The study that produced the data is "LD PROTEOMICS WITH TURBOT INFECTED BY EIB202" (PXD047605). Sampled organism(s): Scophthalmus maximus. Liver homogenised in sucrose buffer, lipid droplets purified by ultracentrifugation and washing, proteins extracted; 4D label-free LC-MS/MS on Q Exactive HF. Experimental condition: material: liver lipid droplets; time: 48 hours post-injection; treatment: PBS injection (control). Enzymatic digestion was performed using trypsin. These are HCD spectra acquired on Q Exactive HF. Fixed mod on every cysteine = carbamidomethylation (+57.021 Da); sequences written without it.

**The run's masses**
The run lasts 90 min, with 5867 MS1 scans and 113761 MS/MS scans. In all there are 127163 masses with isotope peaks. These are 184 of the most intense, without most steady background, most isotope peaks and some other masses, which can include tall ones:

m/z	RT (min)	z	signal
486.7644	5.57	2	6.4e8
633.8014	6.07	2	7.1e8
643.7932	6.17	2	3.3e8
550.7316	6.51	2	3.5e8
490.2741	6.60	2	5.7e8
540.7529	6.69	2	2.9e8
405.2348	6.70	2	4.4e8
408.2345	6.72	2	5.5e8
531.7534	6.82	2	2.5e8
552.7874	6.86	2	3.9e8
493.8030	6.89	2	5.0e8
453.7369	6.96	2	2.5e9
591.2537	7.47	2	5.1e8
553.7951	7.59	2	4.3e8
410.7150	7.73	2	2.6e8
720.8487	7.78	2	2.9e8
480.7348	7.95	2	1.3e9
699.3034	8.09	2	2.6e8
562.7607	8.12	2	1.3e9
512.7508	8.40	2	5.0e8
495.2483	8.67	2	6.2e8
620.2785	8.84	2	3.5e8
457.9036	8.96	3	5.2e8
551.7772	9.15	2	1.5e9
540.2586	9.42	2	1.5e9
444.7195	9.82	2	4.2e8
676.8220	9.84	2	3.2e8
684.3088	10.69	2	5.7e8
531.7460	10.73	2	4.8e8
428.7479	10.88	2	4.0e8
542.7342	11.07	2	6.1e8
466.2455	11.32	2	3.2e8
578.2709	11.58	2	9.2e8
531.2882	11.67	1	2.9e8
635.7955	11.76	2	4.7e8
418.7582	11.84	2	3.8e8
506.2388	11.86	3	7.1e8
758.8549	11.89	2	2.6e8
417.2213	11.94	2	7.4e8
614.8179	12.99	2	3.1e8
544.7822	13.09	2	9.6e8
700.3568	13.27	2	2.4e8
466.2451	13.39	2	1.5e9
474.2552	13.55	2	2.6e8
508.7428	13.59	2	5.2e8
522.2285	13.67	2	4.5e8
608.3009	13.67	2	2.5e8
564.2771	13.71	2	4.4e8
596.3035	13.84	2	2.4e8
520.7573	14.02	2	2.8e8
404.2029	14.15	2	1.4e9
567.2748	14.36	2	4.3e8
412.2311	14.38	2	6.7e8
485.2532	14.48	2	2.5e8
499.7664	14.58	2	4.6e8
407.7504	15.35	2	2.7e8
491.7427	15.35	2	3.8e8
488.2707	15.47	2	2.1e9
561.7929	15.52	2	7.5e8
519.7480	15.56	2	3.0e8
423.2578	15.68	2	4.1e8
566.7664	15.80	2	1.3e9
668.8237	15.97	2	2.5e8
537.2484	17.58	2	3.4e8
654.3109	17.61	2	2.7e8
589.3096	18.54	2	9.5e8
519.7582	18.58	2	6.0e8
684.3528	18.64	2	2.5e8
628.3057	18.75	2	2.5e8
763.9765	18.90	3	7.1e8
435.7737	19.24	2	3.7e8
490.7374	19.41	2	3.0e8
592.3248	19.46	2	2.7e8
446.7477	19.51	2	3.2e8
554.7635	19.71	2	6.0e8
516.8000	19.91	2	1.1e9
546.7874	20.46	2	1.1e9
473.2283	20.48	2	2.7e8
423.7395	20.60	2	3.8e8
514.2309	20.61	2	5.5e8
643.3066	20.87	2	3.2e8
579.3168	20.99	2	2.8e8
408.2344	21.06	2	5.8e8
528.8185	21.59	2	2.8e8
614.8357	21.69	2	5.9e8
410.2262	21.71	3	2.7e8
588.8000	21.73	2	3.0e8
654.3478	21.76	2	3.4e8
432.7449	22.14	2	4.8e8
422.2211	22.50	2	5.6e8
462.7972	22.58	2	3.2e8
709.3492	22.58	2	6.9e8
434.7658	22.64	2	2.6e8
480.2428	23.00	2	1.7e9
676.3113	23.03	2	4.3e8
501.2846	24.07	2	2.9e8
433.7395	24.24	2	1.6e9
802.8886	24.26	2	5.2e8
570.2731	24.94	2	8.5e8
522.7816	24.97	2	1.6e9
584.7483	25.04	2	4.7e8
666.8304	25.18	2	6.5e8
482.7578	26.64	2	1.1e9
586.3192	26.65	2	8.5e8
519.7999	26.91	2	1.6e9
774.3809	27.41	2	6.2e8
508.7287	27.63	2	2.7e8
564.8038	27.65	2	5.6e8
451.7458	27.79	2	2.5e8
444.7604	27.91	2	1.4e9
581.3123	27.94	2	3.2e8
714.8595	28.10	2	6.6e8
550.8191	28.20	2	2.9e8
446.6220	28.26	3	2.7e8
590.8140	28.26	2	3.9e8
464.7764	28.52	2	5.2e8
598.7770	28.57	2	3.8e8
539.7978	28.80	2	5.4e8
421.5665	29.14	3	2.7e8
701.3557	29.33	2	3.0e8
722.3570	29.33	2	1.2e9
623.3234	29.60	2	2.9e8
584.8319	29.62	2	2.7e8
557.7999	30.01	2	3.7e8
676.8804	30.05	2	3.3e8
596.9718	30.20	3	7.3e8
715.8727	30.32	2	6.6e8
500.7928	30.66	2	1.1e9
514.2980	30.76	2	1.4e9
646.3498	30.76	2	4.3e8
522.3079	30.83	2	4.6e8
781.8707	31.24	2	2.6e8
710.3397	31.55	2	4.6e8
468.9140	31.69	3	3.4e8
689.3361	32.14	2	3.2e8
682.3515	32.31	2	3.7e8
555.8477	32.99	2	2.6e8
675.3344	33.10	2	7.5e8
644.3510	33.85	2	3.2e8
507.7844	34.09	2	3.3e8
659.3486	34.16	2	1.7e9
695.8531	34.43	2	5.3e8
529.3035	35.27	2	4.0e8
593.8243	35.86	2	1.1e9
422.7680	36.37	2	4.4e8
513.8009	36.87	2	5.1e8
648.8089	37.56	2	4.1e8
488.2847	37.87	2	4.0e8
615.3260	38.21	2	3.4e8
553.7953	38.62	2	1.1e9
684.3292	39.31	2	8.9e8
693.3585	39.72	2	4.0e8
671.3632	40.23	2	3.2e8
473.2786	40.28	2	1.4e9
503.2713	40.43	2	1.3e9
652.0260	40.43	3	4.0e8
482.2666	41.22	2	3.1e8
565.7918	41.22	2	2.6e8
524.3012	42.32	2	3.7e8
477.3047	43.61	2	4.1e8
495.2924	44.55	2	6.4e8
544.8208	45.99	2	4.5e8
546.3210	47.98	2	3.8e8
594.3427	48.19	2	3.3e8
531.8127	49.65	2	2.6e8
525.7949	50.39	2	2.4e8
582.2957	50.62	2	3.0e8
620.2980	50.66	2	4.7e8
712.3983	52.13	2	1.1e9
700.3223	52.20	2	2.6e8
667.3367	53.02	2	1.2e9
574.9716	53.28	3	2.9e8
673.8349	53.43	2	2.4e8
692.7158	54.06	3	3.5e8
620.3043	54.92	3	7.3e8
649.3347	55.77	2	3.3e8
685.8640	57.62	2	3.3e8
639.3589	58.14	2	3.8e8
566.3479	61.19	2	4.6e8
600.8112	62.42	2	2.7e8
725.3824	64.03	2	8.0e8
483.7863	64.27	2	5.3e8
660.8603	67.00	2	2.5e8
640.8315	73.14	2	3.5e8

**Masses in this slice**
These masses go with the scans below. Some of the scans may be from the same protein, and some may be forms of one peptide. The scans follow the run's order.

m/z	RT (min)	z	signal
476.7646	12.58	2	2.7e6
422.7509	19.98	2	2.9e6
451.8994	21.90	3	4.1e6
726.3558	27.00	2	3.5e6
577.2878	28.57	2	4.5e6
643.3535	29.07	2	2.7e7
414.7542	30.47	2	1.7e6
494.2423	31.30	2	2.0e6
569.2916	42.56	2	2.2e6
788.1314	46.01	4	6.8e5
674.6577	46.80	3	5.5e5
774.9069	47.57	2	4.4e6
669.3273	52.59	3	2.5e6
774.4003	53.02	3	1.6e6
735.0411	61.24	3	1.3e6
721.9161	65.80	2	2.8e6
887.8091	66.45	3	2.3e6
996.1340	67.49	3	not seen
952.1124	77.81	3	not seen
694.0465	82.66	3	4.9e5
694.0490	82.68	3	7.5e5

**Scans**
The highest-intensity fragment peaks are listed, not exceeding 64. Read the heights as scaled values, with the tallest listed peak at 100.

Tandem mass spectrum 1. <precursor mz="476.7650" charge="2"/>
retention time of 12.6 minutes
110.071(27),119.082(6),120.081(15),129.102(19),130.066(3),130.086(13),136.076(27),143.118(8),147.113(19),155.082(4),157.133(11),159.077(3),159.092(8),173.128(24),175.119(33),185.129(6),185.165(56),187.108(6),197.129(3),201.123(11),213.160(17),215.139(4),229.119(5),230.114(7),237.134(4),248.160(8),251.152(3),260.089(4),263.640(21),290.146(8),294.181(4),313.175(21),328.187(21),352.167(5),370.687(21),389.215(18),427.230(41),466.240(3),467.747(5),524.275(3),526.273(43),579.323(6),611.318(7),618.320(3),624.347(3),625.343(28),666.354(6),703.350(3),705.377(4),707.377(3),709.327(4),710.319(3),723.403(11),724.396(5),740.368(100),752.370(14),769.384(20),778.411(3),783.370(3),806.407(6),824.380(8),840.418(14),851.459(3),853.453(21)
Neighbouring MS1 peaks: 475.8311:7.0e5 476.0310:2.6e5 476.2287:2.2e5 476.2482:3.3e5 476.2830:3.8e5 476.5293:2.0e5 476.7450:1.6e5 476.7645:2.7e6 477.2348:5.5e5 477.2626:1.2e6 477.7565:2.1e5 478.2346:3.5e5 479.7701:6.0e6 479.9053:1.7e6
Peak identities: 110.071: imm(H) | 175.119: y1 | 185.165: a2 | 201.123: internal LD-CO | 213.160: b2 | 229.119: internal LD | 237.134: internal VH | 263.640: y4++ | 290.146: y2 | 313.175: y5++ | 328.187: b3 | 370.687: y6++ | 389.215: y3 | 427.230: y7++ | 526.273: y4 | 625.343: y5 | 740.368: y6 | 778.411: b7 | 853.453: y7
Peptide call: VLDVHVDR
ID confidence: 99%
From: Fatty acid synthase (FASN, A0A8D3B9P6)

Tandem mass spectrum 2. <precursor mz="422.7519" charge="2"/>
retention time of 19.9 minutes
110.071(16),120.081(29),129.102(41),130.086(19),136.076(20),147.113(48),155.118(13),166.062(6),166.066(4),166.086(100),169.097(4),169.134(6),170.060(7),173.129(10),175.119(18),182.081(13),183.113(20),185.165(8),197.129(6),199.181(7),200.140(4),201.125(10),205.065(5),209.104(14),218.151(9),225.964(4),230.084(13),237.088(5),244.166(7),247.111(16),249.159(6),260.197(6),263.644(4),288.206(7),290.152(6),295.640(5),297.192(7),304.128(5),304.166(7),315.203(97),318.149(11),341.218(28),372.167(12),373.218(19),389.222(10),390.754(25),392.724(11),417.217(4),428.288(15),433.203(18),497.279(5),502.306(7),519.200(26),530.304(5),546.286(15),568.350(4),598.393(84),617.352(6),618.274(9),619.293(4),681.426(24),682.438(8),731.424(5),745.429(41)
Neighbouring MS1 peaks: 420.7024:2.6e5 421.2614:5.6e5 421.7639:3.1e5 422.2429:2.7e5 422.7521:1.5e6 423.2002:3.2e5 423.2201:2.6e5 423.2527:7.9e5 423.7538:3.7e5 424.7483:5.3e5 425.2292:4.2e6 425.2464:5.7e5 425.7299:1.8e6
Peak identities: 129.102: y1-H2O | 130.086: y1-NH3 | 147.113: y1 | 183.113: b2-CH4SO | 200.140: y2-H2O | 201.125: y2-NH3 | 218.151: y2 | 247.111: b2 | 297.192: y3-H2O | 315.203: y3 | 318.149: internal M[Oxidation]GL | 341.218: y7-CH4SO++ | 373.218: y7++ | 389.222: a4 | 390.754: prec-CH4SO++ | 417.217: b4 | 428.288: y4 | 502.306: a5 | 530.304: b5 | 598.393: y6 | 681.426: y7-CH4SO | 745.429: y7
Peptide call: VM[Oxidation]GLLPAK
ID confidence: 99%
From: Fatty acid synthase (FASN, A0A8D3B9P6)

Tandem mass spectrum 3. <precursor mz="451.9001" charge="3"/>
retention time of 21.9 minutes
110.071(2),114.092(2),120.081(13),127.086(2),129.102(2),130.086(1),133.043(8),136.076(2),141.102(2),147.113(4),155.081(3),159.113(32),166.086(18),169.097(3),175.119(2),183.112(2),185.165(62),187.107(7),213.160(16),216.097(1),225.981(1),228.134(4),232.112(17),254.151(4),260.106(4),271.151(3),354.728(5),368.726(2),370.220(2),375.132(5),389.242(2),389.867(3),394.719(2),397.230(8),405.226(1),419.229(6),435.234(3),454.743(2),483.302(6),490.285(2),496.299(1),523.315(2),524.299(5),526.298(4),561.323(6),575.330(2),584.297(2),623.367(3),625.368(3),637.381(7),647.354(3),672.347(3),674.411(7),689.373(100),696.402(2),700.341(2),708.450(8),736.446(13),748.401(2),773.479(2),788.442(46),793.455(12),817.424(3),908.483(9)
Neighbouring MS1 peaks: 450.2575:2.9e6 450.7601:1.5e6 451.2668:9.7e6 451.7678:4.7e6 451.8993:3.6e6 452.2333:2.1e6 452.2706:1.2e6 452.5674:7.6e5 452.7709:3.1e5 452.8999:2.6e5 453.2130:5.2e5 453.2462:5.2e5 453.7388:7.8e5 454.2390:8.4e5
Peak identities: 110.071: imm(H) | 129.102: y1-H2O | 130.086: y1-NH3 | 133.043: imm(C(cam)) | 147.113: y1 | 159.113: a2 | 169.097: b2-H2O | 187.107: b2 | 389.242: y3 | 389.867: y10+++ | 397.230: y7++ | 454.743: y8++ | 526.298: y4 | 584.297: y10++ | 625.368: y5 | 696.402: y6 | 793.455: y7 | 908.483: y8
Peptide call: SVCVDPAVHLEK
ID confidence: 99%
From: Fatty acid synthase (FASN, A0A8D3B9P6)
Likely interfering peptide: GAVLATELK, 2+, precursor 451.27. Ions: 228.134: b3 | 490.285: y4 | 561.323: y5 | 674.411: y6 | 773.479: y7

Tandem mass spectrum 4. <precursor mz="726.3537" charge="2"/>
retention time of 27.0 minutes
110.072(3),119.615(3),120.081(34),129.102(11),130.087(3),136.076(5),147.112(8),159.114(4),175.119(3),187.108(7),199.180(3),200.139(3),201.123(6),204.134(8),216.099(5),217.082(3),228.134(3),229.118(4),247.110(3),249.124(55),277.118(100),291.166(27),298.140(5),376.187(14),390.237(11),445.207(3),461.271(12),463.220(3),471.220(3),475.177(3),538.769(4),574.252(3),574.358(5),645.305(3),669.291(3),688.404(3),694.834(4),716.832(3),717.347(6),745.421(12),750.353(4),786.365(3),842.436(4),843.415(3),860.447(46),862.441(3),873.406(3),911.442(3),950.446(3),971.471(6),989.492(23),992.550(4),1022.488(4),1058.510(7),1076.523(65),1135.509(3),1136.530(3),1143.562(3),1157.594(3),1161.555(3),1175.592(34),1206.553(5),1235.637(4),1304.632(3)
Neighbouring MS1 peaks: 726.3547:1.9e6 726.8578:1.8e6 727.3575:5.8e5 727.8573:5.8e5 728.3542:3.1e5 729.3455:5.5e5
Peak identities: 120.081: imm(F) | 129.102: y1-H2O | 130.087: y1-NH3 | 147.112: y1 | 187.108: y2-NH3 | 200.139: internal NL-CO | 201.123: internal EV-CO | 204.134: y2 | 217.082: internal SE | 228.134: internal NL | 229.118: internal EV | 249.124: a2 | 277.118: b2 | 291.166: y3 | 376.187: b3 | 390.237: y4 | 445.207: b4-H2O | 461.271: y5 | 463.220: b4 | 538.769: y11++ | 574.252: b5-H2O | 574.358: y6 | 688.404: y7 | 717.347: prec-H2O++ | 745.421: y8 | 842.436: y9-H2O | 843.415: y9-NH3 | 860.447: y9 | 971.471: y10-H2O | 989.492: y10 | 1058.510: y11-H2O | 1076.523: y11 | 1157.594: y12-H2O | 1161.555: b11 | 1175.592: y12 | 1304.632: y13
Peptide call: FEVSEN[Deamidated]GNLAVSGK
ID confidence: 99%
From: Fatty acid synthase (FASN, A0A8D3B9P6)

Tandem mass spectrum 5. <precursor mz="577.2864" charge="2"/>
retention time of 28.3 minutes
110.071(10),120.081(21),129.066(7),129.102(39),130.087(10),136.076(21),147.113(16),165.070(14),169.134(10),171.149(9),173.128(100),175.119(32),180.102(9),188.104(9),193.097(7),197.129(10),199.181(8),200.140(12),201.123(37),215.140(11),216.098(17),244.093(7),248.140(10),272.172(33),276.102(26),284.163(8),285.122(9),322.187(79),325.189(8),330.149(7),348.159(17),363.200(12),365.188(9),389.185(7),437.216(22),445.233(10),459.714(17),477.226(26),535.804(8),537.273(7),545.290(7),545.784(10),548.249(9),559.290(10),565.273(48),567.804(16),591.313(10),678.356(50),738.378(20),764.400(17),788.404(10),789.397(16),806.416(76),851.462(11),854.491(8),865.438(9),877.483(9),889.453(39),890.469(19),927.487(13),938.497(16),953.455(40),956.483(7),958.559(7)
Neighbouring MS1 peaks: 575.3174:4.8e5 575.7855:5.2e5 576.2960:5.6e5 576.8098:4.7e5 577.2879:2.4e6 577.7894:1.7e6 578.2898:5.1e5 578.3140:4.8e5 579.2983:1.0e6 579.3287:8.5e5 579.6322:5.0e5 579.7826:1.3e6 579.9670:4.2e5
Peak identities: 120.081: imm(F) | 173.128: a2 | 175.119: y1 | 201.123: b2 | 216.098: internal QD-CO | 244.093: internal QD | 276.102: internal M[Oxidation]Q | 284.163: b3-CH4SO | 322.187: y2 | 330.149: b3-H2O | 348.159: b3 | 389.185: internal LM[Oxidation]Q | 437.216: y3 | 445.233: y7-CH4SO++ | 477.226: y7++ | 545.290: prec-CH4SO++ | 548.249: y4-NH3 | 565.273: y4 | 678.356: y5 | 788.404: y6-H2O | 789.397: y6-NH3 | 806.416: y6 | 889.453: y7-CH4SO | 953.455: y7
Peptide call: SLM[Oxidation]QLQDFR
ID confidence: 99%
From: Fatty acid synthase (FASN, A0A8D3B9P6)

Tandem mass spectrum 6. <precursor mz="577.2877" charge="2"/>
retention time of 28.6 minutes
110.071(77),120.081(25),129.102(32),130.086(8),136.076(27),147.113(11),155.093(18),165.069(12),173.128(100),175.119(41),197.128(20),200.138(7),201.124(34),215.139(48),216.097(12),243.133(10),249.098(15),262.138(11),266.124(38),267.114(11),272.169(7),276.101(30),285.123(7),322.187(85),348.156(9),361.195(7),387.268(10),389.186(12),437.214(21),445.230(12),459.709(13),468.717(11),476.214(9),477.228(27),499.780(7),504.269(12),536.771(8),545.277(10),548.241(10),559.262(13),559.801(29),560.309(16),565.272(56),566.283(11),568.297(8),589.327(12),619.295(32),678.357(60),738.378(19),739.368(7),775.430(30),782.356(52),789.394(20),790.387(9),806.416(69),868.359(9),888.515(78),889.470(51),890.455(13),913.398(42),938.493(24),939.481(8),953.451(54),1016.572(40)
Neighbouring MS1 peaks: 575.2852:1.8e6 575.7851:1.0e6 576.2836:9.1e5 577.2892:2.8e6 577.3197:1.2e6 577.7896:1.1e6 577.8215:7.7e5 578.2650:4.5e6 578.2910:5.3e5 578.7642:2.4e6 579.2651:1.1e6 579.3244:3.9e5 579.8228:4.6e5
The same precursor as scan 5 and at about the same time. The peaks in common include that scan's y1, y2, y3, y4, y5, y6, y7 and y7++.
Peak identities: 120.081: imm(F) | 173.128: a2 | 175.119: y1 | 201.124: b2 | 322.187: y2 | 348.156: b3 | 389.186: internal LM[Oxidation]Q | 437.214: y3 | 445.230: y7-CH4SO++ | 468.717: y7-NH3++ | 476.214: b4 | 477.228: y7++ | 548.241: y4-NH3 | 565.272: y4 | 678.357: y5 | 789.394: y6-NH3 | 806.416: y6 | 953.451: y7
Peptide call: SLM[Oxidation]QLQDFR
ID confidence: 99%
From: Fatty acid synthase (FASN, A0A8D3B9P6)
Likely interfering peptide: EIMYDLEDK, 2+, precursor 578.26. Ions: 147.113: y1 | 243.133: b2 | 262.138: y2 | 504.269: y4 | 619.295: y5 | 782.356: y6 | 913.398: y7

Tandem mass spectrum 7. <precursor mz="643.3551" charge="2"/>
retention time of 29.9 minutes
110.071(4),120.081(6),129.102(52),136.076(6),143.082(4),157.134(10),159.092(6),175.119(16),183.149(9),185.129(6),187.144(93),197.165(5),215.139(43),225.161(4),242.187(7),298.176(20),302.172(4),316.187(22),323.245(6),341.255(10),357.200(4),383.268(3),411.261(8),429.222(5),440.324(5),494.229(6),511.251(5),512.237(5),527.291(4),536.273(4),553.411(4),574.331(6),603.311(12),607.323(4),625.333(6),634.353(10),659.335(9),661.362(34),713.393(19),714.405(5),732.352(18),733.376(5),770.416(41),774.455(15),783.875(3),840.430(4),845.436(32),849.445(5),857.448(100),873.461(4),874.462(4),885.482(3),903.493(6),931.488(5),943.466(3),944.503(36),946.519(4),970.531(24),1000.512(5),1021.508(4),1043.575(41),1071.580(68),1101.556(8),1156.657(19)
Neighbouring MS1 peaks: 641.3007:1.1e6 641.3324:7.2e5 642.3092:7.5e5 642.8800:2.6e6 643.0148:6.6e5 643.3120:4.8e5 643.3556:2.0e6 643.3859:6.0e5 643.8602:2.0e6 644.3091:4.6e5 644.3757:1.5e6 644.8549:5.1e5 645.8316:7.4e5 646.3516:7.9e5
Peak identities: 157.134: internal AI-CO | 175.119: y1 | 185.129: internal AI | 187.144: a2 | 215.139: b2 | 298.176: b3-H2O | 302.172: internal TIS | 316.187: b3 | 357.200: y6++ | 411.261: b4-H2O | 527.291: y10-H2O++ | 634.353: prec-H2O++ | 713.393: y6 | 770.416: y7 | 857.448: y8 | 970.531: y9 | 1071.580: y10
Peptide call: TITISGPQEAIR
ID confidence: 90%
From: Fatty acid synthase (FASN, A0A8D3B9P6)
Likely interfering peptide: KLVVLEGELER, 2+, precursor 642.88. Ions: 242.187: b2 | 341.255: b3 | 440.324: b4 | 553.411: b5 | 603.311: y5 | 732.352: y6 | 845.436: y7 | 944.503: y8 | 1043.575: y9 | 1156.657: y10

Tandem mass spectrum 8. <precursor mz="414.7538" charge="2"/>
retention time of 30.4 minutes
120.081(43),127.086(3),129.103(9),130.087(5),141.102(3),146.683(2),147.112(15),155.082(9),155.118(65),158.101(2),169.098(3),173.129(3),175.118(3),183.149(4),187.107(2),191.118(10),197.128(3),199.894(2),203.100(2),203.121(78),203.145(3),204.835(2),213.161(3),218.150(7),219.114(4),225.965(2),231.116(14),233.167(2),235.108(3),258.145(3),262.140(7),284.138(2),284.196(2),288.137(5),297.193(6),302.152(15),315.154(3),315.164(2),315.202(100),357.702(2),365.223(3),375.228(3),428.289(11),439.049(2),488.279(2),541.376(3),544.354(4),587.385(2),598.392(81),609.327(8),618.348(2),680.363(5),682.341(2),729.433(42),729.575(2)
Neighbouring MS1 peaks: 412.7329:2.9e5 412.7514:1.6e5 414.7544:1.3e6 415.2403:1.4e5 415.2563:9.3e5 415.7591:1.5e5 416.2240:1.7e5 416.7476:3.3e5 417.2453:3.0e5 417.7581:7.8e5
Relative to scan 2, the neutral mass is about 16.00 Da lighter. Shared peaks include that scan's y1, y2, y3, y4 and y6. Shifted by that mass, divided by the ion's charge: that scan's b2 to 231.116, y7 to 729.433, y7++ to 365.223.
Peak identities: 129.103: y1-H2O | 130.087: y1-NH3 | 141.102: internal PA-CO | 147.112: y1 | 169.098: internal PA | 203.121: a2 | 218.150: y2 | 231.116: b2 | 284.196: internal GLL | 288.137: b3 | 297.193: y3-H2O | 302.152: internal MGL | 315.202: y3 | 365.223: y7++ | 428.289: y4 | 541.376: y5 | 598.392: y6 | 729.433: y7
Peptide call: VMGLLPAK
ID confidence: 99%
From: Fatty acid synthase (FASN, A0A8D3B9P6)

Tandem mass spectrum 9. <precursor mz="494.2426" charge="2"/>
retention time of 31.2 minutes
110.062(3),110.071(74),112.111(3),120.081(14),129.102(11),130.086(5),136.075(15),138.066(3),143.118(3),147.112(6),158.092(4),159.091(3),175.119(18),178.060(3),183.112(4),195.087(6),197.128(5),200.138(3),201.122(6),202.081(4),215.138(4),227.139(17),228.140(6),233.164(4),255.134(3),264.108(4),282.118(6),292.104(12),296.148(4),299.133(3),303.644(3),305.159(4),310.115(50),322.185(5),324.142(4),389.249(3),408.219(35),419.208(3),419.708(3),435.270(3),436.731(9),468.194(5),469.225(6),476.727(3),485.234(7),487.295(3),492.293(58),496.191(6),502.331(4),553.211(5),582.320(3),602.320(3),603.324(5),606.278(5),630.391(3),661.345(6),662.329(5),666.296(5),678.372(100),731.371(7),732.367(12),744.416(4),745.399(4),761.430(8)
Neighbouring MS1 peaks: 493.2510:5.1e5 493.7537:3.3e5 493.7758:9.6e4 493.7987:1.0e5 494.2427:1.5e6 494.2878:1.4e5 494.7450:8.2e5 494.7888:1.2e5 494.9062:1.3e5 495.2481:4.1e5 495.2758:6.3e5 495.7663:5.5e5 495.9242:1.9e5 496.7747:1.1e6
Peak identities: 110.071: imm(H) | 120.081: imm(F) | 158.092: y1-NH3 | 159.091: imm(W) | 175.119: y1 | 195.087: internal GH | 282.118: a3 | 292.104: b3-H2O | 305.159: y2-NH3 | 310.115: b3 | 322.185: y2 | 408.219: y6++ | 435.270: y3 | 436.731: y7++ | 485.234: prec-H2O++ | 492.293: y4 | 496.191: b4 | 553.211: b5 | 661.345: y5-NH3 | 666.296: b6 | 678.372: y5
Peptide call: DGHWGIFR
ID confidence: 99%
From: Fatty acid synthase (FASN, A0A8D3B9P6)

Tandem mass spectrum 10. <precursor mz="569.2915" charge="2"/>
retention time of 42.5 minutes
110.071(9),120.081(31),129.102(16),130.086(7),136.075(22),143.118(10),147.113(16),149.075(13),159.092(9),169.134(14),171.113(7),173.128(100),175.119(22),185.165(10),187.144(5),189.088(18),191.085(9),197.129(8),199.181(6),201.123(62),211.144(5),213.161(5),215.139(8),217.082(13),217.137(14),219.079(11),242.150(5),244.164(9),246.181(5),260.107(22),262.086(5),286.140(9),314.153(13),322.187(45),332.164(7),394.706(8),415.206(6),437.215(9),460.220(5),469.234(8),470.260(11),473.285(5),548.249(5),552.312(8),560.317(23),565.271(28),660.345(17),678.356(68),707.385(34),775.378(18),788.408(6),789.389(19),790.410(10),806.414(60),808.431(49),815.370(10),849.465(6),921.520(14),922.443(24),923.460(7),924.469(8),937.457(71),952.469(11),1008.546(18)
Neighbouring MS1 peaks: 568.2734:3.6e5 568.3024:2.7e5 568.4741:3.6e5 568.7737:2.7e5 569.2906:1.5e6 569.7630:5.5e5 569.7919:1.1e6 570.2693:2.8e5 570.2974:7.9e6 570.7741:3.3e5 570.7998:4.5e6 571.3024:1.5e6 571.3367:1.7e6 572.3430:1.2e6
Relative to scan 5, the neutral mass is about 15.99 Da lighter. Shared peaks include that scan's b2, y1, y2, y3, y4, y5 and y6. Shifted by that mass, divided by the ion's charge: scan 5's b3 to 332.164, y7 to 937.457, y7++ to 469.234.
Peak identities: 120.081: imm(F) | 173.128: a2 | 175.119: y1 | 201.123: b2 | 242.150: internal QL | 260.107: internal MQ | 314.153: b3-H2O | 322.187: y2 | 332.164: b3 | 394.706: y6-H2O++ | 437.215: y3 | 460.220: b4 | 469.234: y7++ | 548.249: y4-NH3 | 565.271: y4 | 660.345: y5-H2O | 678.356: y5 | 788.408: y6-H2O | 789.389: y6-NH3 | 806.414: y6 | 937.457: y7
Peptide call: SLMQLQDFR
ID confidence: 99%
From: Fatty acid synthase (FASN, A0A8D3B9P6)

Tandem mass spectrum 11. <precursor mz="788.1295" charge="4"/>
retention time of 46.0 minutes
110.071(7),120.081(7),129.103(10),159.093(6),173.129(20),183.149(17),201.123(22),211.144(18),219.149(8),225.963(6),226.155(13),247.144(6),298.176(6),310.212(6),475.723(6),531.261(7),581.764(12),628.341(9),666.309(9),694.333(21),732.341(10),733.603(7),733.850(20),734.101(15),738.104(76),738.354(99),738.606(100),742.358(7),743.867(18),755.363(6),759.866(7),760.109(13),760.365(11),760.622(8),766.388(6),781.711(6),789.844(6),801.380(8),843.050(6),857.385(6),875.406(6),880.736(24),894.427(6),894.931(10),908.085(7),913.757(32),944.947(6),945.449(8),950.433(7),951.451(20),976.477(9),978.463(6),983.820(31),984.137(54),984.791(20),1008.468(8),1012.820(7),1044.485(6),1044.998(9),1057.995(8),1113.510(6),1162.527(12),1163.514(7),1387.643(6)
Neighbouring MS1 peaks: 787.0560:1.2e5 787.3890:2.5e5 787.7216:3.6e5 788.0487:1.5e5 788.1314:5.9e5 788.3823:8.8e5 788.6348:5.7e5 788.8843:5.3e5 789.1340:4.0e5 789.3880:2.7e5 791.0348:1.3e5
Peak identities: 110.071: imm(H) | 120.081: imm(F) | 129.103: y1-H2O | 159.093: imm(W) | 173.129: a2 | 201.123: b2 | 298.176: b3 | 310.212: internal PLV | 475.723: y10++ | 581.764: y12++ | 666.309: y8 | 694.333: y14++ | 738.104: y27++++ | 738.354: y27++++ M+1 | 738.606: y27++++ M+2 | 742.358: y21+++ | 743.867: y15++ | 759.866: y28++++ | 801.380: y16++ | 880.736: y24+++ | 894.427: y17++ | 894.931: y17++ M+1 | 913.757: y25+++ | 944.947: y18++ | 945.449: y18++ M+1 | 950.433: y10 | 951.451: y26+++ | 983.820: y27+++ | 1012.820: y28+++ | 1044.485: y20++ | 1162.527: y12 | 1387.643: y14
Peptide call: ISPLVNWDHAQTWDVPKPDHFSSGSGGSK
ID confidence: 99%
From: Fatty acid synthase (FASN, A0A8D3B9P6)

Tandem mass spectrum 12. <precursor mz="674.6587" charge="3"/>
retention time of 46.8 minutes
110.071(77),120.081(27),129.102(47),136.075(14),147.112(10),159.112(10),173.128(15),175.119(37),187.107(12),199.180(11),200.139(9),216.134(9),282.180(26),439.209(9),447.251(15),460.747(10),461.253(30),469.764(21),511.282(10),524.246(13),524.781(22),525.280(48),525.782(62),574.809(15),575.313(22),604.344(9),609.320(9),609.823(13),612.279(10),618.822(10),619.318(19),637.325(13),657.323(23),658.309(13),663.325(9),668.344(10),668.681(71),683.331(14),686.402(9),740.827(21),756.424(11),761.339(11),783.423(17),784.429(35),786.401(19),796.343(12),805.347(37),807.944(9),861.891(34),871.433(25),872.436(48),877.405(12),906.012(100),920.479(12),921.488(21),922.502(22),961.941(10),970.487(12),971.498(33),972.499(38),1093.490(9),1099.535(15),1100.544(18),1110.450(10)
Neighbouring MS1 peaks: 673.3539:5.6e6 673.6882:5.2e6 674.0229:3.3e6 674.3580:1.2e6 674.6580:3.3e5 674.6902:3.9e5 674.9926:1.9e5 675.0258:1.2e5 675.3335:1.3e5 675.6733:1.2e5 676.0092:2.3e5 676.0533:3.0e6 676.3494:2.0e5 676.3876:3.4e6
Peak identities: 110.071: imm(H) | 120.081: imm(F) | 159.112: a2 | 175.119: y1 | 187.107: b2 | 282.180: b3-H2O | 612.279: y10++ | 740.827: y13++ | 761.339: y6 | 796.343: y14-H2O++ | 805.347: y14++ | 861.891: y15++ | 961.941: y17++ | 1110.450: y9
Peptide call: VSILEDAALDSFHSQM[Oxidation]SR
ID confidence: 99%
From: Fatty acid synthase (FASN, A0A8D3B9P6)

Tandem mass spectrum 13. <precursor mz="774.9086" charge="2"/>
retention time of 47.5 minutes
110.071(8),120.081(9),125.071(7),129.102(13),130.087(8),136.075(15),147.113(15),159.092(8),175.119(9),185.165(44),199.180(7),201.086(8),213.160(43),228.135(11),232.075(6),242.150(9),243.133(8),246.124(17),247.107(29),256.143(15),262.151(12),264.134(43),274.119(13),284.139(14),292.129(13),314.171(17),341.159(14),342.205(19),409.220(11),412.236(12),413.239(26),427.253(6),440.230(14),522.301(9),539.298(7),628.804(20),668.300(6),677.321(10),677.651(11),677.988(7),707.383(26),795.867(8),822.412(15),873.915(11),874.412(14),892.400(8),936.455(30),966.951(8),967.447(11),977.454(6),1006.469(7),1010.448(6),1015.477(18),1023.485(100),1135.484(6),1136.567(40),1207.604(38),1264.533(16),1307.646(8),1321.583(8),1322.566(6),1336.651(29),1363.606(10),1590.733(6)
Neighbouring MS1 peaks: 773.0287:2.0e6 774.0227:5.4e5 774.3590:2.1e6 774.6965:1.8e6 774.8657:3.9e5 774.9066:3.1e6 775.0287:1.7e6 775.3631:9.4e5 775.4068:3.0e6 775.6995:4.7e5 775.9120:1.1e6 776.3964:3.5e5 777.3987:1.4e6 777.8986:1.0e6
Peak identities: 120.081: imm(F) | 175.119: y1 | 185.165: a2 | 201.086: internal EA | 213.160: b2 | 242.150: internal QL | 243.133: internal LE | 262.151: y2 | 314.171: internal LEA | 342.205: b3 | 409.220: y3 | 413.239: b4 | 427.253: internal LEAL | 522.301: y4 | 707.383: y6 | 822.412: y7 | 936.455: y8 | 1006.469: y9-NH3 | 1023.485: y9 | 1136.567: y10 | 1207.604: y11 | 1336.651: y12
Peptide call: VLEALSNDGQLFSR
ID confidence: 99%
From: Fatty acid synthase (FASN, A0A8D3B9P6)

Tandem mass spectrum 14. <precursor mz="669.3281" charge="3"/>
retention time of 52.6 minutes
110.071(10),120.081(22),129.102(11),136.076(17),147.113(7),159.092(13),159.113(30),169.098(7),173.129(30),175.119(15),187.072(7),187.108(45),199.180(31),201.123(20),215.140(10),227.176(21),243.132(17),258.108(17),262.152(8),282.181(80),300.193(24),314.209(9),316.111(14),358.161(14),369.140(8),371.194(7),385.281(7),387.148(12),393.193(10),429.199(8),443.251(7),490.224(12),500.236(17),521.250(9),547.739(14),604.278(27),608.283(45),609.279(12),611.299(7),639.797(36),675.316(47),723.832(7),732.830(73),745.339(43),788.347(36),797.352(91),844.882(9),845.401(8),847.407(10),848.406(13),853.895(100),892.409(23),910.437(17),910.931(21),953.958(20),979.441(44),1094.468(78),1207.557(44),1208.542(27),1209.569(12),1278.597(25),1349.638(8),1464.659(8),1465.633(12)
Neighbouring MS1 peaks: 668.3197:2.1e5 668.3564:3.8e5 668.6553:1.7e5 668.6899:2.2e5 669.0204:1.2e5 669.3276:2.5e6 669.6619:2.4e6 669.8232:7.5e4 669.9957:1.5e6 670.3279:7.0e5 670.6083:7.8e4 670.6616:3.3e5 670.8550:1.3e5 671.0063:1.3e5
Against scan 12, this peptide measures about 15.99 Da lighter. The peaks in common include scan 12's b2 and y1. Moved by the same mass, divided by the ion's charge: that scan's y6 to 745.339, y9 to 1094.468, y10++ to 604.278, y13++ to 732.830, y14++ to 797.352.
Peak identities: 110.071: imm(H) | 120.081: imm(F) | 159.113: a2 | 169.098: b2-H2O | 173.129: internal SI-CO | 175.119: y1 | 187.072: internal DA | 187.108: b2 | 199.180: internal IL-CO | 201.123: internal SI | 215.140: internal LE-CO | 227.176: internal IL | 243.132: internal LE | 258.108: internal DAA | 262.152: y2 | 282.181: b3-H2O | 300.193: b3 | 314.209: internal SIL | 316.111: internal EDA | 358.161: internal LED | 371.194: internal DAAL | 387.148: internal EDAA | 393.193: y3 | 429.199: internal LEDA | 443.251: internal SILE | 490.224: y8++ | 521.250: y4 | 547.739: y9++ | 604.278: y10++ | 608.283: y5 | 639.797: y11++ | 675.316: y12++ | 723.832: y13-H2O++ | 732.830: y13++ | 745.339: y6 | 788.347: y14-H2O++ | 797.352: y14++ | 844.882: y15-H2O++ | 853.895: y15++ | 892.409: y7 | 910.437: y16++ | 910.931: y16++ M+1 | 953.958: y17++ | 979.441: y8 | 1094.468: y9 | 1207.557: y10 | 1278.597: y11 | 1349.638: y12 | 1464.659: y13
Peptide call: VSILEDAALDSFHSQMSR
ID confidence: 99%
From: Fatty acid synthase (FASN, A0A8D3B9P6)

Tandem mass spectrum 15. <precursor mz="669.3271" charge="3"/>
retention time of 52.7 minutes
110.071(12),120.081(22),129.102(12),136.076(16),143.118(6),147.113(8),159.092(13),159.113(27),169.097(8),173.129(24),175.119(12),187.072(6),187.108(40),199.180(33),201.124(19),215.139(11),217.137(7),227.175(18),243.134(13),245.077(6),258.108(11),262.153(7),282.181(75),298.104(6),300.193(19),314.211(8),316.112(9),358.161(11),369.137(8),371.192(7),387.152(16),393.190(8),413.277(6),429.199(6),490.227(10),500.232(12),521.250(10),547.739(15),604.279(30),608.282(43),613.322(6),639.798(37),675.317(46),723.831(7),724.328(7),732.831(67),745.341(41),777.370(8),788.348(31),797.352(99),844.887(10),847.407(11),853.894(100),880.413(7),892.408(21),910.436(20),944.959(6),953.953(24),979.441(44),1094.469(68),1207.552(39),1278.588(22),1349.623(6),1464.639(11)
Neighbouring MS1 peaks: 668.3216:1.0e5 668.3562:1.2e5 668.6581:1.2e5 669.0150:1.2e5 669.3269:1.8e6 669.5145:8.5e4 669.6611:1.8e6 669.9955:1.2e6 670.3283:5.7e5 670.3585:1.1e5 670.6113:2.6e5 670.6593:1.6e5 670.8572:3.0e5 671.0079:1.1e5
The same precursor as scan 14 and at about the same time. Recurring here: scan 14's y11++, y12, y12++, y13++, y14++, y15++, y16++ and y17++.
Peak identities: 110.071: imm(H) | 120.081: imm(F) | 159.113: a2 | 169.097: b2-H2O | 173.129: internal SI-CO | 175.119: y1 | 187.072: internal DA | 187.108: b2 | 199.180: internal IL-CO | 201.124: internal SI | 215.139: internal LE-CO | 227.175: internal IL | 243.134: internal LE | 245.077: internal ED | 258.108: internal DAA | 262.153: y2 | 282.181: b3-H2O | 298.104: internal EDA-H2O | 300.193: b3 | 316.112: internal EDA | 358.161: internal LED | 371.192: internal DAAL | 387.152: internal EDAA | 393.190: y3 | 413.277: b4 | 429.199: internal LEDA | 490.227: y8++ | 521.250: y4 | 547.739: y9++ | 604.279: y10++ | 608.282: y5 | 639.798: y11++ | 675.317: y12++ | 723.831: y13-H2O++ | 724.328: y13-H2O++ M+1 | 732.831: y13++ | 745.341: y6 | 788.348: y14-H2O++ | 797.352: y14++ | 844.887: y15-H2O++ | 853.894: y15++ | 892.408: y7 | 910.436: y16++ | 953.953: y17++ | 979.441: y8 | 1094.469: y9 | 1207.552: y10 | 1278.588: y11 | 1349.623: y12
Peptide call: VSILEDAALDSFHSQMSR
ID confidence: 99%
From: Fatty acid synthase (FASN, A0A8D3B9P6)

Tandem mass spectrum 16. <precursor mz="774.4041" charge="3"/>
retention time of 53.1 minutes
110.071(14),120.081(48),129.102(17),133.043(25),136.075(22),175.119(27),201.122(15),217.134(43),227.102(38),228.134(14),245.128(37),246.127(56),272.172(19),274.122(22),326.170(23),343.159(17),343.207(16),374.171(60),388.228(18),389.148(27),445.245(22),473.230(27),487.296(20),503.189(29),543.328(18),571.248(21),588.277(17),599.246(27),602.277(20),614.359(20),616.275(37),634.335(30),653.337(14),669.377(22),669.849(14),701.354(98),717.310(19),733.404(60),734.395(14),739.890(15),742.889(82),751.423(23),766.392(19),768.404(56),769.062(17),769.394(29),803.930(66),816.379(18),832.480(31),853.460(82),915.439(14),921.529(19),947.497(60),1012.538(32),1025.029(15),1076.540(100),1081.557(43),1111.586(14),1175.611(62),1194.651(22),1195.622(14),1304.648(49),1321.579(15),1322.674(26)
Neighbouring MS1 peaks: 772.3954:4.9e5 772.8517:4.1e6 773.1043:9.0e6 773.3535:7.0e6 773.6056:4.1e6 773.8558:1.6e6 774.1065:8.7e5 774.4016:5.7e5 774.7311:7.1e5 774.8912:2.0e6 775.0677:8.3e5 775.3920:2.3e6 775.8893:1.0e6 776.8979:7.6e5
Peak identities: 110.071: imm(H) | 133.043: a1 | 175.119: y1 | 228.134: internal VAG | 246.127: a2 | 272.172: y2 | 274.122: b2 | 343.159: internal LDN | 343.207: y3 | 389.148: b3 | 503.189: b4 | 543.328: y5 | 588.277: a5 | 599.246: b5-NH3 | 614.359: y6 | 616.275: b5 | 653.337: y12-NH3++ | 733.404: y7-H2O | 734.395: y7-NH3 | 739.890: y14++ | 751.423: y7 | 768.404: y15++ | 803.930: y16++ | 853.460: y17++ | 921.529: y9 | 1081.557: y10 | 1194.651: y11 | 1322.674: y12
Peptide call: CLDNIVAGGVQICGLHATVAPR
ID confidence: 99%
From: Fatty acid synthase (FASN, A0A8D3B9P6)
Likely interfering peptide: FPEVEDVVM[Oxidation]VNVR, 2+, precursor 774.89. Ions: 245.128: b2 | 374.171: b3 | 388.228: y3 | 487.296: y4 | 602.277: b5 | 634.335: y5 | 717.310: b6 | 816.379: b7 | 915.439: b8 | 947.497: y8 | 1076.540: y9 | 1175.611: y10 | 1304.648: y11

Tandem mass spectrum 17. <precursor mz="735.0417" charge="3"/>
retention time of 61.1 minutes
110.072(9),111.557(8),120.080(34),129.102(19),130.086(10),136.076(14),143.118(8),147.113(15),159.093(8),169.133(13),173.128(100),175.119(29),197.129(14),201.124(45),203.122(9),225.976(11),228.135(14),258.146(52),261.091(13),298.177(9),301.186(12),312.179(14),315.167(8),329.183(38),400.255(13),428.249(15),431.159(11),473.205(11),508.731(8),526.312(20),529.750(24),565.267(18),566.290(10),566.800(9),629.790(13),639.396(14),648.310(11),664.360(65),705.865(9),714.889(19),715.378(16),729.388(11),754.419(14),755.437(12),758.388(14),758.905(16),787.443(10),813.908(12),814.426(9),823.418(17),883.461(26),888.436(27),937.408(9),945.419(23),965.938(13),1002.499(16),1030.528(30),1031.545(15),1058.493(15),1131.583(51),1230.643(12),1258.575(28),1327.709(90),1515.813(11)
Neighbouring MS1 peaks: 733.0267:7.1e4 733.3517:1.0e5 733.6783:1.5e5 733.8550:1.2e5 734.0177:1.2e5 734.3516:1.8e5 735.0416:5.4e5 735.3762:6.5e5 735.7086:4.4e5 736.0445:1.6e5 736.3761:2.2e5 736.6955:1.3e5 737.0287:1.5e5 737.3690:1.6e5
Peak identities: 110.072: imm(H) | 120.080: imm(F) | 169.133: internal PV-CO | 173.128: a2 | 175.119: y1 | 197.129: internal PV | 201.124: b2 | 228.135: internal GAV | 258.146: b3 | 261.091: internal ME | 298.177: internal TPV | 301.186: a4 | 312.179: y2 | 329.183: b4 | 400.255: a5 | 428.249: b5 | 526.312: y4 | 566.290: y9++ | 639.396: y5 | 664.360: y11++ | 705.865: y12-H2O++ | 714.889: y12++ | 754.419: y6 | 758.388: y13++ | 813.908: y14-H2O++ | 883.461: y7 | 888.436: y15++ | 1030.528: y8 | 1131.583: y9 | 1230.643: y10 | 1327.709: y11
Peptide call: SLGAVMESTPVTFEDITIHR
ID confidence: 99%
From: Fatty acid synthase (FASN, A0A8D3B9P6)

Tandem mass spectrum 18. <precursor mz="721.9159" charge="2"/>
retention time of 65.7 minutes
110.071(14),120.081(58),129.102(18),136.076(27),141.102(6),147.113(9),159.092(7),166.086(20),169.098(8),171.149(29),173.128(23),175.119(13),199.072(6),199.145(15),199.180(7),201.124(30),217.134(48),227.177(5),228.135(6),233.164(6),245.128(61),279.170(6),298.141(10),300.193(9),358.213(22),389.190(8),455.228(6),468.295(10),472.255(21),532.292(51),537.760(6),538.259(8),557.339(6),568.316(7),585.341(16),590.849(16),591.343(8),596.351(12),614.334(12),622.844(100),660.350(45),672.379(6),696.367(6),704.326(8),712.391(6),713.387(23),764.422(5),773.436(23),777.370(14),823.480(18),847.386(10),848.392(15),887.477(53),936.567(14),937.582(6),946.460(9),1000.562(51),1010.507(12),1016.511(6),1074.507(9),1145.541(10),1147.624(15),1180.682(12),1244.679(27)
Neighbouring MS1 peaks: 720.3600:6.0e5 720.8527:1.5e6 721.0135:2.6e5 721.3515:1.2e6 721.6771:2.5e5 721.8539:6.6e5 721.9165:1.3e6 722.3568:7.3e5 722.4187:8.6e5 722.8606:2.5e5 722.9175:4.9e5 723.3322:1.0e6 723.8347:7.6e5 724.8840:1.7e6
Peak identities: 120.081: imm(F) | 171.149: a2 | 175.119: y1 | 199.145: b2 | 217.134: internal PF-CO | 228.135: internal LN | 245.128: internal PF | 358.213: internal PFL | 468.295: y4-CH4SO | 472.255: internal PFLN | 532.292: y4 | 585.341: internal PFLNI | 590.849: y10-CH4SO++ | 596.351: y5-CH4SO | 614.334: y10-NH3++ | 622.844: y10++ | 660.350: y5 | 672.379: y11++ | 773.436: y6 | 823.480: y7-CH4SO | 887.477: y7 | 936.567: y8-CH4SO | 1000.562: y8 | 1147.624: y9 | 1180.682: y10-CH4SO | 1244.679: y10
Peptide call: VVPFLNIQPM[Oxidation]LR
ID confidence: 99%
From: Fatty acid synthase (FASN, A0A8D3B9P6)

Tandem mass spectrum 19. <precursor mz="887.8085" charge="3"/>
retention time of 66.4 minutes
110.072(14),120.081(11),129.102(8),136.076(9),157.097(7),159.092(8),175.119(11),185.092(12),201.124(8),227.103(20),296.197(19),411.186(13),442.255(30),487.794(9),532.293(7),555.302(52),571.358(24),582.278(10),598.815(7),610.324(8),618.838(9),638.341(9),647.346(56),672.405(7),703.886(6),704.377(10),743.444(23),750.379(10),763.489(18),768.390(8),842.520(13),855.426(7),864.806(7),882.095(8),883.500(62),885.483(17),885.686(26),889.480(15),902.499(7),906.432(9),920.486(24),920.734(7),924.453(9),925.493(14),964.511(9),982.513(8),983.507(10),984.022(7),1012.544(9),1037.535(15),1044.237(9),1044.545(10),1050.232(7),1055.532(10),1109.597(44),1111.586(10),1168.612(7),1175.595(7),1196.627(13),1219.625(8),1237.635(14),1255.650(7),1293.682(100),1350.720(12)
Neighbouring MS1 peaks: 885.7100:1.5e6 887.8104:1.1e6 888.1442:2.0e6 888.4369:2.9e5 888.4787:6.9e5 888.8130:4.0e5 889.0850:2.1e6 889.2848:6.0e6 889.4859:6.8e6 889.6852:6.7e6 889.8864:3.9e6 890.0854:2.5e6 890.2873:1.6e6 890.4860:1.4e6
Peak identities: 157.097: internal PS-CO | 175.119: y1 | 185.092: internal PS | 201.124: b2 | 227.103: internal PE | 296.197: b3-H2O | 411.186: internal PSPE | 442.255: y8++ | 555.302: y10++ | 571.358: y5 | 598.815: y11++ | 610.324: internal PSQPSL | 638.341: y12-H2O++ | 647.346: y12++ | 703.886: y13++ | 883.500: y8 | 964.511: b10-H2O | 982.513: b10 | 1012.544: y9 | 1109.597: y10 | 1168.612: b12 | 1196.627: y11 | 1237.635: b13-H2O | 1255.650: b13 | 1293.682: y12 | 1350.720: b14-H2O
Peptide call: LSIPGLQGESVSSLPSPEPSQPSLVR
ID confidence: 90%
From: Fatty acid synthase (FASN, A0A8D3B9P6)

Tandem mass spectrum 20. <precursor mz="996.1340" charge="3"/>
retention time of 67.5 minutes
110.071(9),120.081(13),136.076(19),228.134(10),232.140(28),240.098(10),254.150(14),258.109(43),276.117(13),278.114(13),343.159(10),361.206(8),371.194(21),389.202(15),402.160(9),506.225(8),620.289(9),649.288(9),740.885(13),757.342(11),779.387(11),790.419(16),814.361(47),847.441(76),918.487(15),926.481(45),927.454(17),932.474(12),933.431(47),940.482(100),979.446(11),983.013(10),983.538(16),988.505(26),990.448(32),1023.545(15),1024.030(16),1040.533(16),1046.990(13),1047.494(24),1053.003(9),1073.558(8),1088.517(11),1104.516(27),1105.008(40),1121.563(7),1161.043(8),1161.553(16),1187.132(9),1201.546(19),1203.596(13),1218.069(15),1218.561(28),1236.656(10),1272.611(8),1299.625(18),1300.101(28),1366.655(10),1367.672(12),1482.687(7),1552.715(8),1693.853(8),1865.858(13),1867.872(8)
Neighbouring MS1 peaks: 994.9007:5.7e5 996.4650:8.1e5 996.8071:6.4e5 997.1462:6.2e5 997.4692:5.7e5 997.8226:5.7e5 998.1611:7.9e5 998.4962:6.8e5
Peak identities: 110.071: imm(H) | 136.076: imm(Y) | 228.134: internal NI | 232.140: y2 | 258.109: b3-H2O | 276.117: b3 | 278.114: internal YN | 343.159: internal NID | 361.206: a4 | 371.194: b4-H2O | 389.202: b4 | 506.225: internal YNID | 620.289: y5 | 649.288: b6-NH3 | 757.342: y6 | 779.387: b7 | 814.361: y7 | 927.454: y8 | 933.431: y16++ | 990.448: y17++ | 1040.533: y9 | 1046.990: y18++ | 1047.494: y18++ M+1 | 1104.516: y19++ | 1121.563: b10 | 1161.043: y20++ | 1161.553: y20++ M+1 | 1203.596: y10 | 1218.069: y21++ | 1218.561: y21++ M+1 | 1299.625: y22++ | 1366.655: y11 | 1552.715: y13 | 1865.858: y16
Peptide call: SSTIYNIDINPESADYYLIGHCIDGR
ID confidence: 99%
From: Fatty acid synthase (FASN, A0A8D3B9P6)

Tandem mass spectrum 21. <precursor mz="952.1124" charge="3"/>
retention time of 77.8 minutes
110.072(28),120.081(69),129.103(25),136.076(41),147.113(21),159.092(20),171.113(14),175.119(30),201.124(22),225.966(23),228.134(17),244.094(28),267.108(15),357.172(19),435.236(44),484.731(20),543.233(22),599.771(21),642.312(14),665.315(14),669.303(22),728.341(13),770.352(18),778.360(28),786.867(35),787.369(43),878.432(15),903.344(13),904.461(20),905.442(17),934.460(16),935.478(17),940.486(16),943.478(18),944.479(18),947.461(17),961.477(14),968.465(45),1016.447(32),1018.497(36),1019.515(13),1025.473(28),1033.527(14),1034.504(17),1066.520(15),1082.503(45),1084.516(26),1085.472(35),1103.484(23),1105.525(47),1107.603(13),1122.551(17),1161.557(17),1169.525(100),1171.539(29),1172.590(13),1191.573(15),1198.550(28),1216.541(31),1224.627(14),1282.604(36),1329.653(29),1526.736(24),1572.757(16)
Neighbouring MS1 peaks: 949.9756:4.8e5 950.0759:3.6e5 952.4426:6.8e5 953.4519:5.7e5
Peak identities: 110.072: imm(H) | 120.081: imm(F) | 136.076: imm(Y) | 175.119: y1 | 201.124: internal LS | 228.134: internal LN | 244.094: internal NE | 267.108: b2 | 435.236: y3 | 484.731: y8++ | 543.233: b10-H2O++ | 599.771: b11-H2O++ | 665.315: b12++ | 669.303: y5 | 770.352: y6 | 778.360: b14-NH3++ | 786.867: b14++ | 787.369: b14++ M+1 | 903.344: b8 | 961.477: y9-CH4SO | 968.465: y8 | 1016.447: b9 | 1018.497: y10-CH4SO | 1025.473: y9 | 1082.503: y10 | 1084.516: b21-H2O++ | 1085.472: b10-H2O | 1103.484: b10 | 1105.525: y11-CH4SO | 1169.525: y11 | 1198.550: b11-H2O | 1216.541: b11 | 1282.604: y12 | 1329.653: b12
Peptide call: EHTADDSFLSLLNEISGGPTTSM[Oxidation]PYR
ID confidence: 99%
From: Fatty acid synthase (FASN, A0A8D3B9P6)

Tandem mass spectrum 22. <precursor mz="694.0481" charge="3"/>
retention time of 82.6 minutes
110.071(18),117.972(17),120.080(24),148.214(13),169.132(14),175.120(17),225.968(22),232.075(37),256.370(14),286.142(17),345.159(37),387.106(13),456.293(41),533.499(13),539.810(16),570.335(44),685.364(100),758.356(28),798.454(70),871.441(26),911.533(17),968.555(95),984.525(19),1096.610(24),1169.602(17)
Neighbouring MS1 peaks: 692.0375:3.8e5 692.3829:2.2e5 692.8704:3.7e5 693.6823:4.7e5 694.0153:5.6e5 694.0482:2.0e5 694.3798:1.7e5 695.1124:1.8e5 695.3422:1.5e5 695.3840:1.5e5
Peak identities: 175.120: y1 | 232.075: b2 | 286.142: internal DGL | 345.159: b3 | 456.293: y4 | 539.810: y10-H2O++ | 570.335: y5 | 685.364: y6 | 758.356: b7 | 798.454: y7 | 871.441: b8 | 911.533: y8 | 968.555: y9 | 984.525: b9 | 1096.610: y10 | 1169.602: b11
Peptide call: ACLLQDGLLQGLLDNPALR
ID confidence: 99%
From: Fatty acid synthase (FASN, A0A8D3B9P6)

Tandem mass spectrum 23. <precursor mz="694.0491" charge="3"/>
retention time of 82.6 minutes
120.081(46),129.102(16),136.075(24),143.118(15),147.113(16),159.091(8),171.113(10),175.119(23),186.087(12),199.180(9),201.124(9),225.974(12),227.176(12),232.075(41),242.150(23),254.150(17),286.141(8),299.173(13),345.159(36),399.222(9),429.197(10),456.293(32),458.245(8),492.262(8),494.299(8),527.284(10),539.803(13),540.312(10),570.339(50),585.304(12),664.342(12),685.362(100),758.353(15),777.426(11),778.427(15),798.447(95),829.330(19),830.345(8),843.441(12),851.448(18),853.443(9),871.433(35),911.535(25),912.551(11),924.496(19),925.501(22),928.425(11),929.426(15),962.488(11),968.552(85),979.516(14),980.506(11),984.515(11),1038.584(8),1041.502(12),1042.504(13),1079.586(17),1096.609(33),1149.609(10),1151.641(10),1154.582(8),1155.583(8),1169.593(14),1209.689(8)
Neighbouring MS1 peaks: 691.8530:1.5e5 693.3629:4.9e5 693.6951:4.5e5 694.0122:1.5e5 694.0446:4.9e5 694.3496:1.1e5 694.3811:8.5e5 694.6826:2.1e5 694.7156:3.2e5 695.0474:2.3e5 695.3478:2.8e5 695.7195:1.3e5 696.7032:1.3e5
The same precursor as scan 22 and at about the same time. Recurring here: that scan's y1, y4, y5, y6, y7, y8, y9 and y10.
Peak identities: 143.118: internal GL-CO | 171.113: internal GL | 175.119: y1 | 186.087: internal QG | 199.180: internal LL-CO | 227.176: internal LL | 232.075: b2 | 242.150: internal LQ | 286.141: internal DGL | 299.173: internal LQG | 345.159: b3 | 399.222: internal DGLL | 456.293: y4 | 458.245: b4 | 539.803: y10-H2O++ | 570.339: y5 | 685.362: y6 | 758.353: b7 | 798.447: y7 | 843.441: a8 | 871.433: b8 | 911.535: y8 | 968.552: y9 | 984.515: b9 | 1079.586: y10-NH3 | 1096.609: y10 | 1169.593: b11 | 1209.689: y11
Peptide call: ACLLQDGLLQGLLDNPALR
ID confidence: 99%
From: Fatty acid synthase (FASN, A0A8D3B9P6)
Likely interfering peptide: ADLEMQIEGLQDELAYLK, 3+, precursor 693.68. Ions: 147.113: y1 | 429.197: b4 | 494.299: y4 | 851.448: y7 | 1149.609: y10

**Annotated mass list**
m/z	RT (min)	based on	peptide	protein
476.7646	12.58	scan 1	VLDVHVDR	FASN
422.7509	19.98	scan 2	VM[Oxidation]GLLPAK	FASN
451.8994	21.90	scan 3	SVCVDPAVHLEK	FASN
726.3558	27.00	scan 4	FEVSEN[Deamidated]GNLAVSGK	FASN
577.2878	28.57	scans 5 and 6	SLM[Oxidation]QLQDFR	FASN
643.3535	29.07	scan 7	TITISGPQEAIR	FASN
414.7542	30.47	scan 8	VMGLLPAK	FASN
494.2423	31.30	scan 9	DGHWGIFR	FASN
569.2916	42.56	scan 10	SLMQLQDFR	FASN
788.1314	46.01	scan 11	ISPLVNWDHAQTWDVPKPDHFSSGSGGSK	FASN
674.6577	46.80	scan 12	VSILEDAALDSFHSQM[Oxidation]SR	FASN
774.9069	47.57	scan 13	VLEALSNDGQLFSR	FASN
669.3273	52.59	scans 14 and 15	VSILEDAALDSFHSQMSR	FASN
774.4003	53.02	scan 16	CLDNIVAGGVQICGLHATVAPR	FASN
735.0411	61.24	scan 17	SLGAVMESTPVTFEDITIHR	FASN
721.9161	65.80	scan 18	VVPFLNIQPM[Oxidation]LR	FASN
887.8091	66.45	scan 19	LSIPGLQGESVSSLPSPEPSQPSLVR	FASN
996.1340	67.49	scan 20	SSTIYNIDINPESADYYLIGHCIDGR	FASN
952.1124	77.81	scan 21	EHTADDSFLSLLNEISGGPTTSM[Oxidation]PYR	FASN
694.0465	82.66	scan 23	ACLLQDGLLQGLLDNPALR	FASN
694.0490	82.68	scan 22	ACLLQDGLLQGLLDNPALR	FASN

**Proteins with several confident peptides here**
- Scans 1, 2, 3, 4, 5, 6, 7, 8, 9, 10, 11, 12, 13, 14, 15, 16, 17, 18, 19, 20, 21, 22 and 23: 17 peptides of Fatty acid synthase (FASN, A0A8D3B9P6). These scans cover residues 472-497, 538-546, 677-688, 859-913, 932-951, 974-1005, 1087-1098, 1108-1137, 1181-1206, 1233-1251, 1268-1293, 1536-1543 and 1647-1654 of its 2542 residues.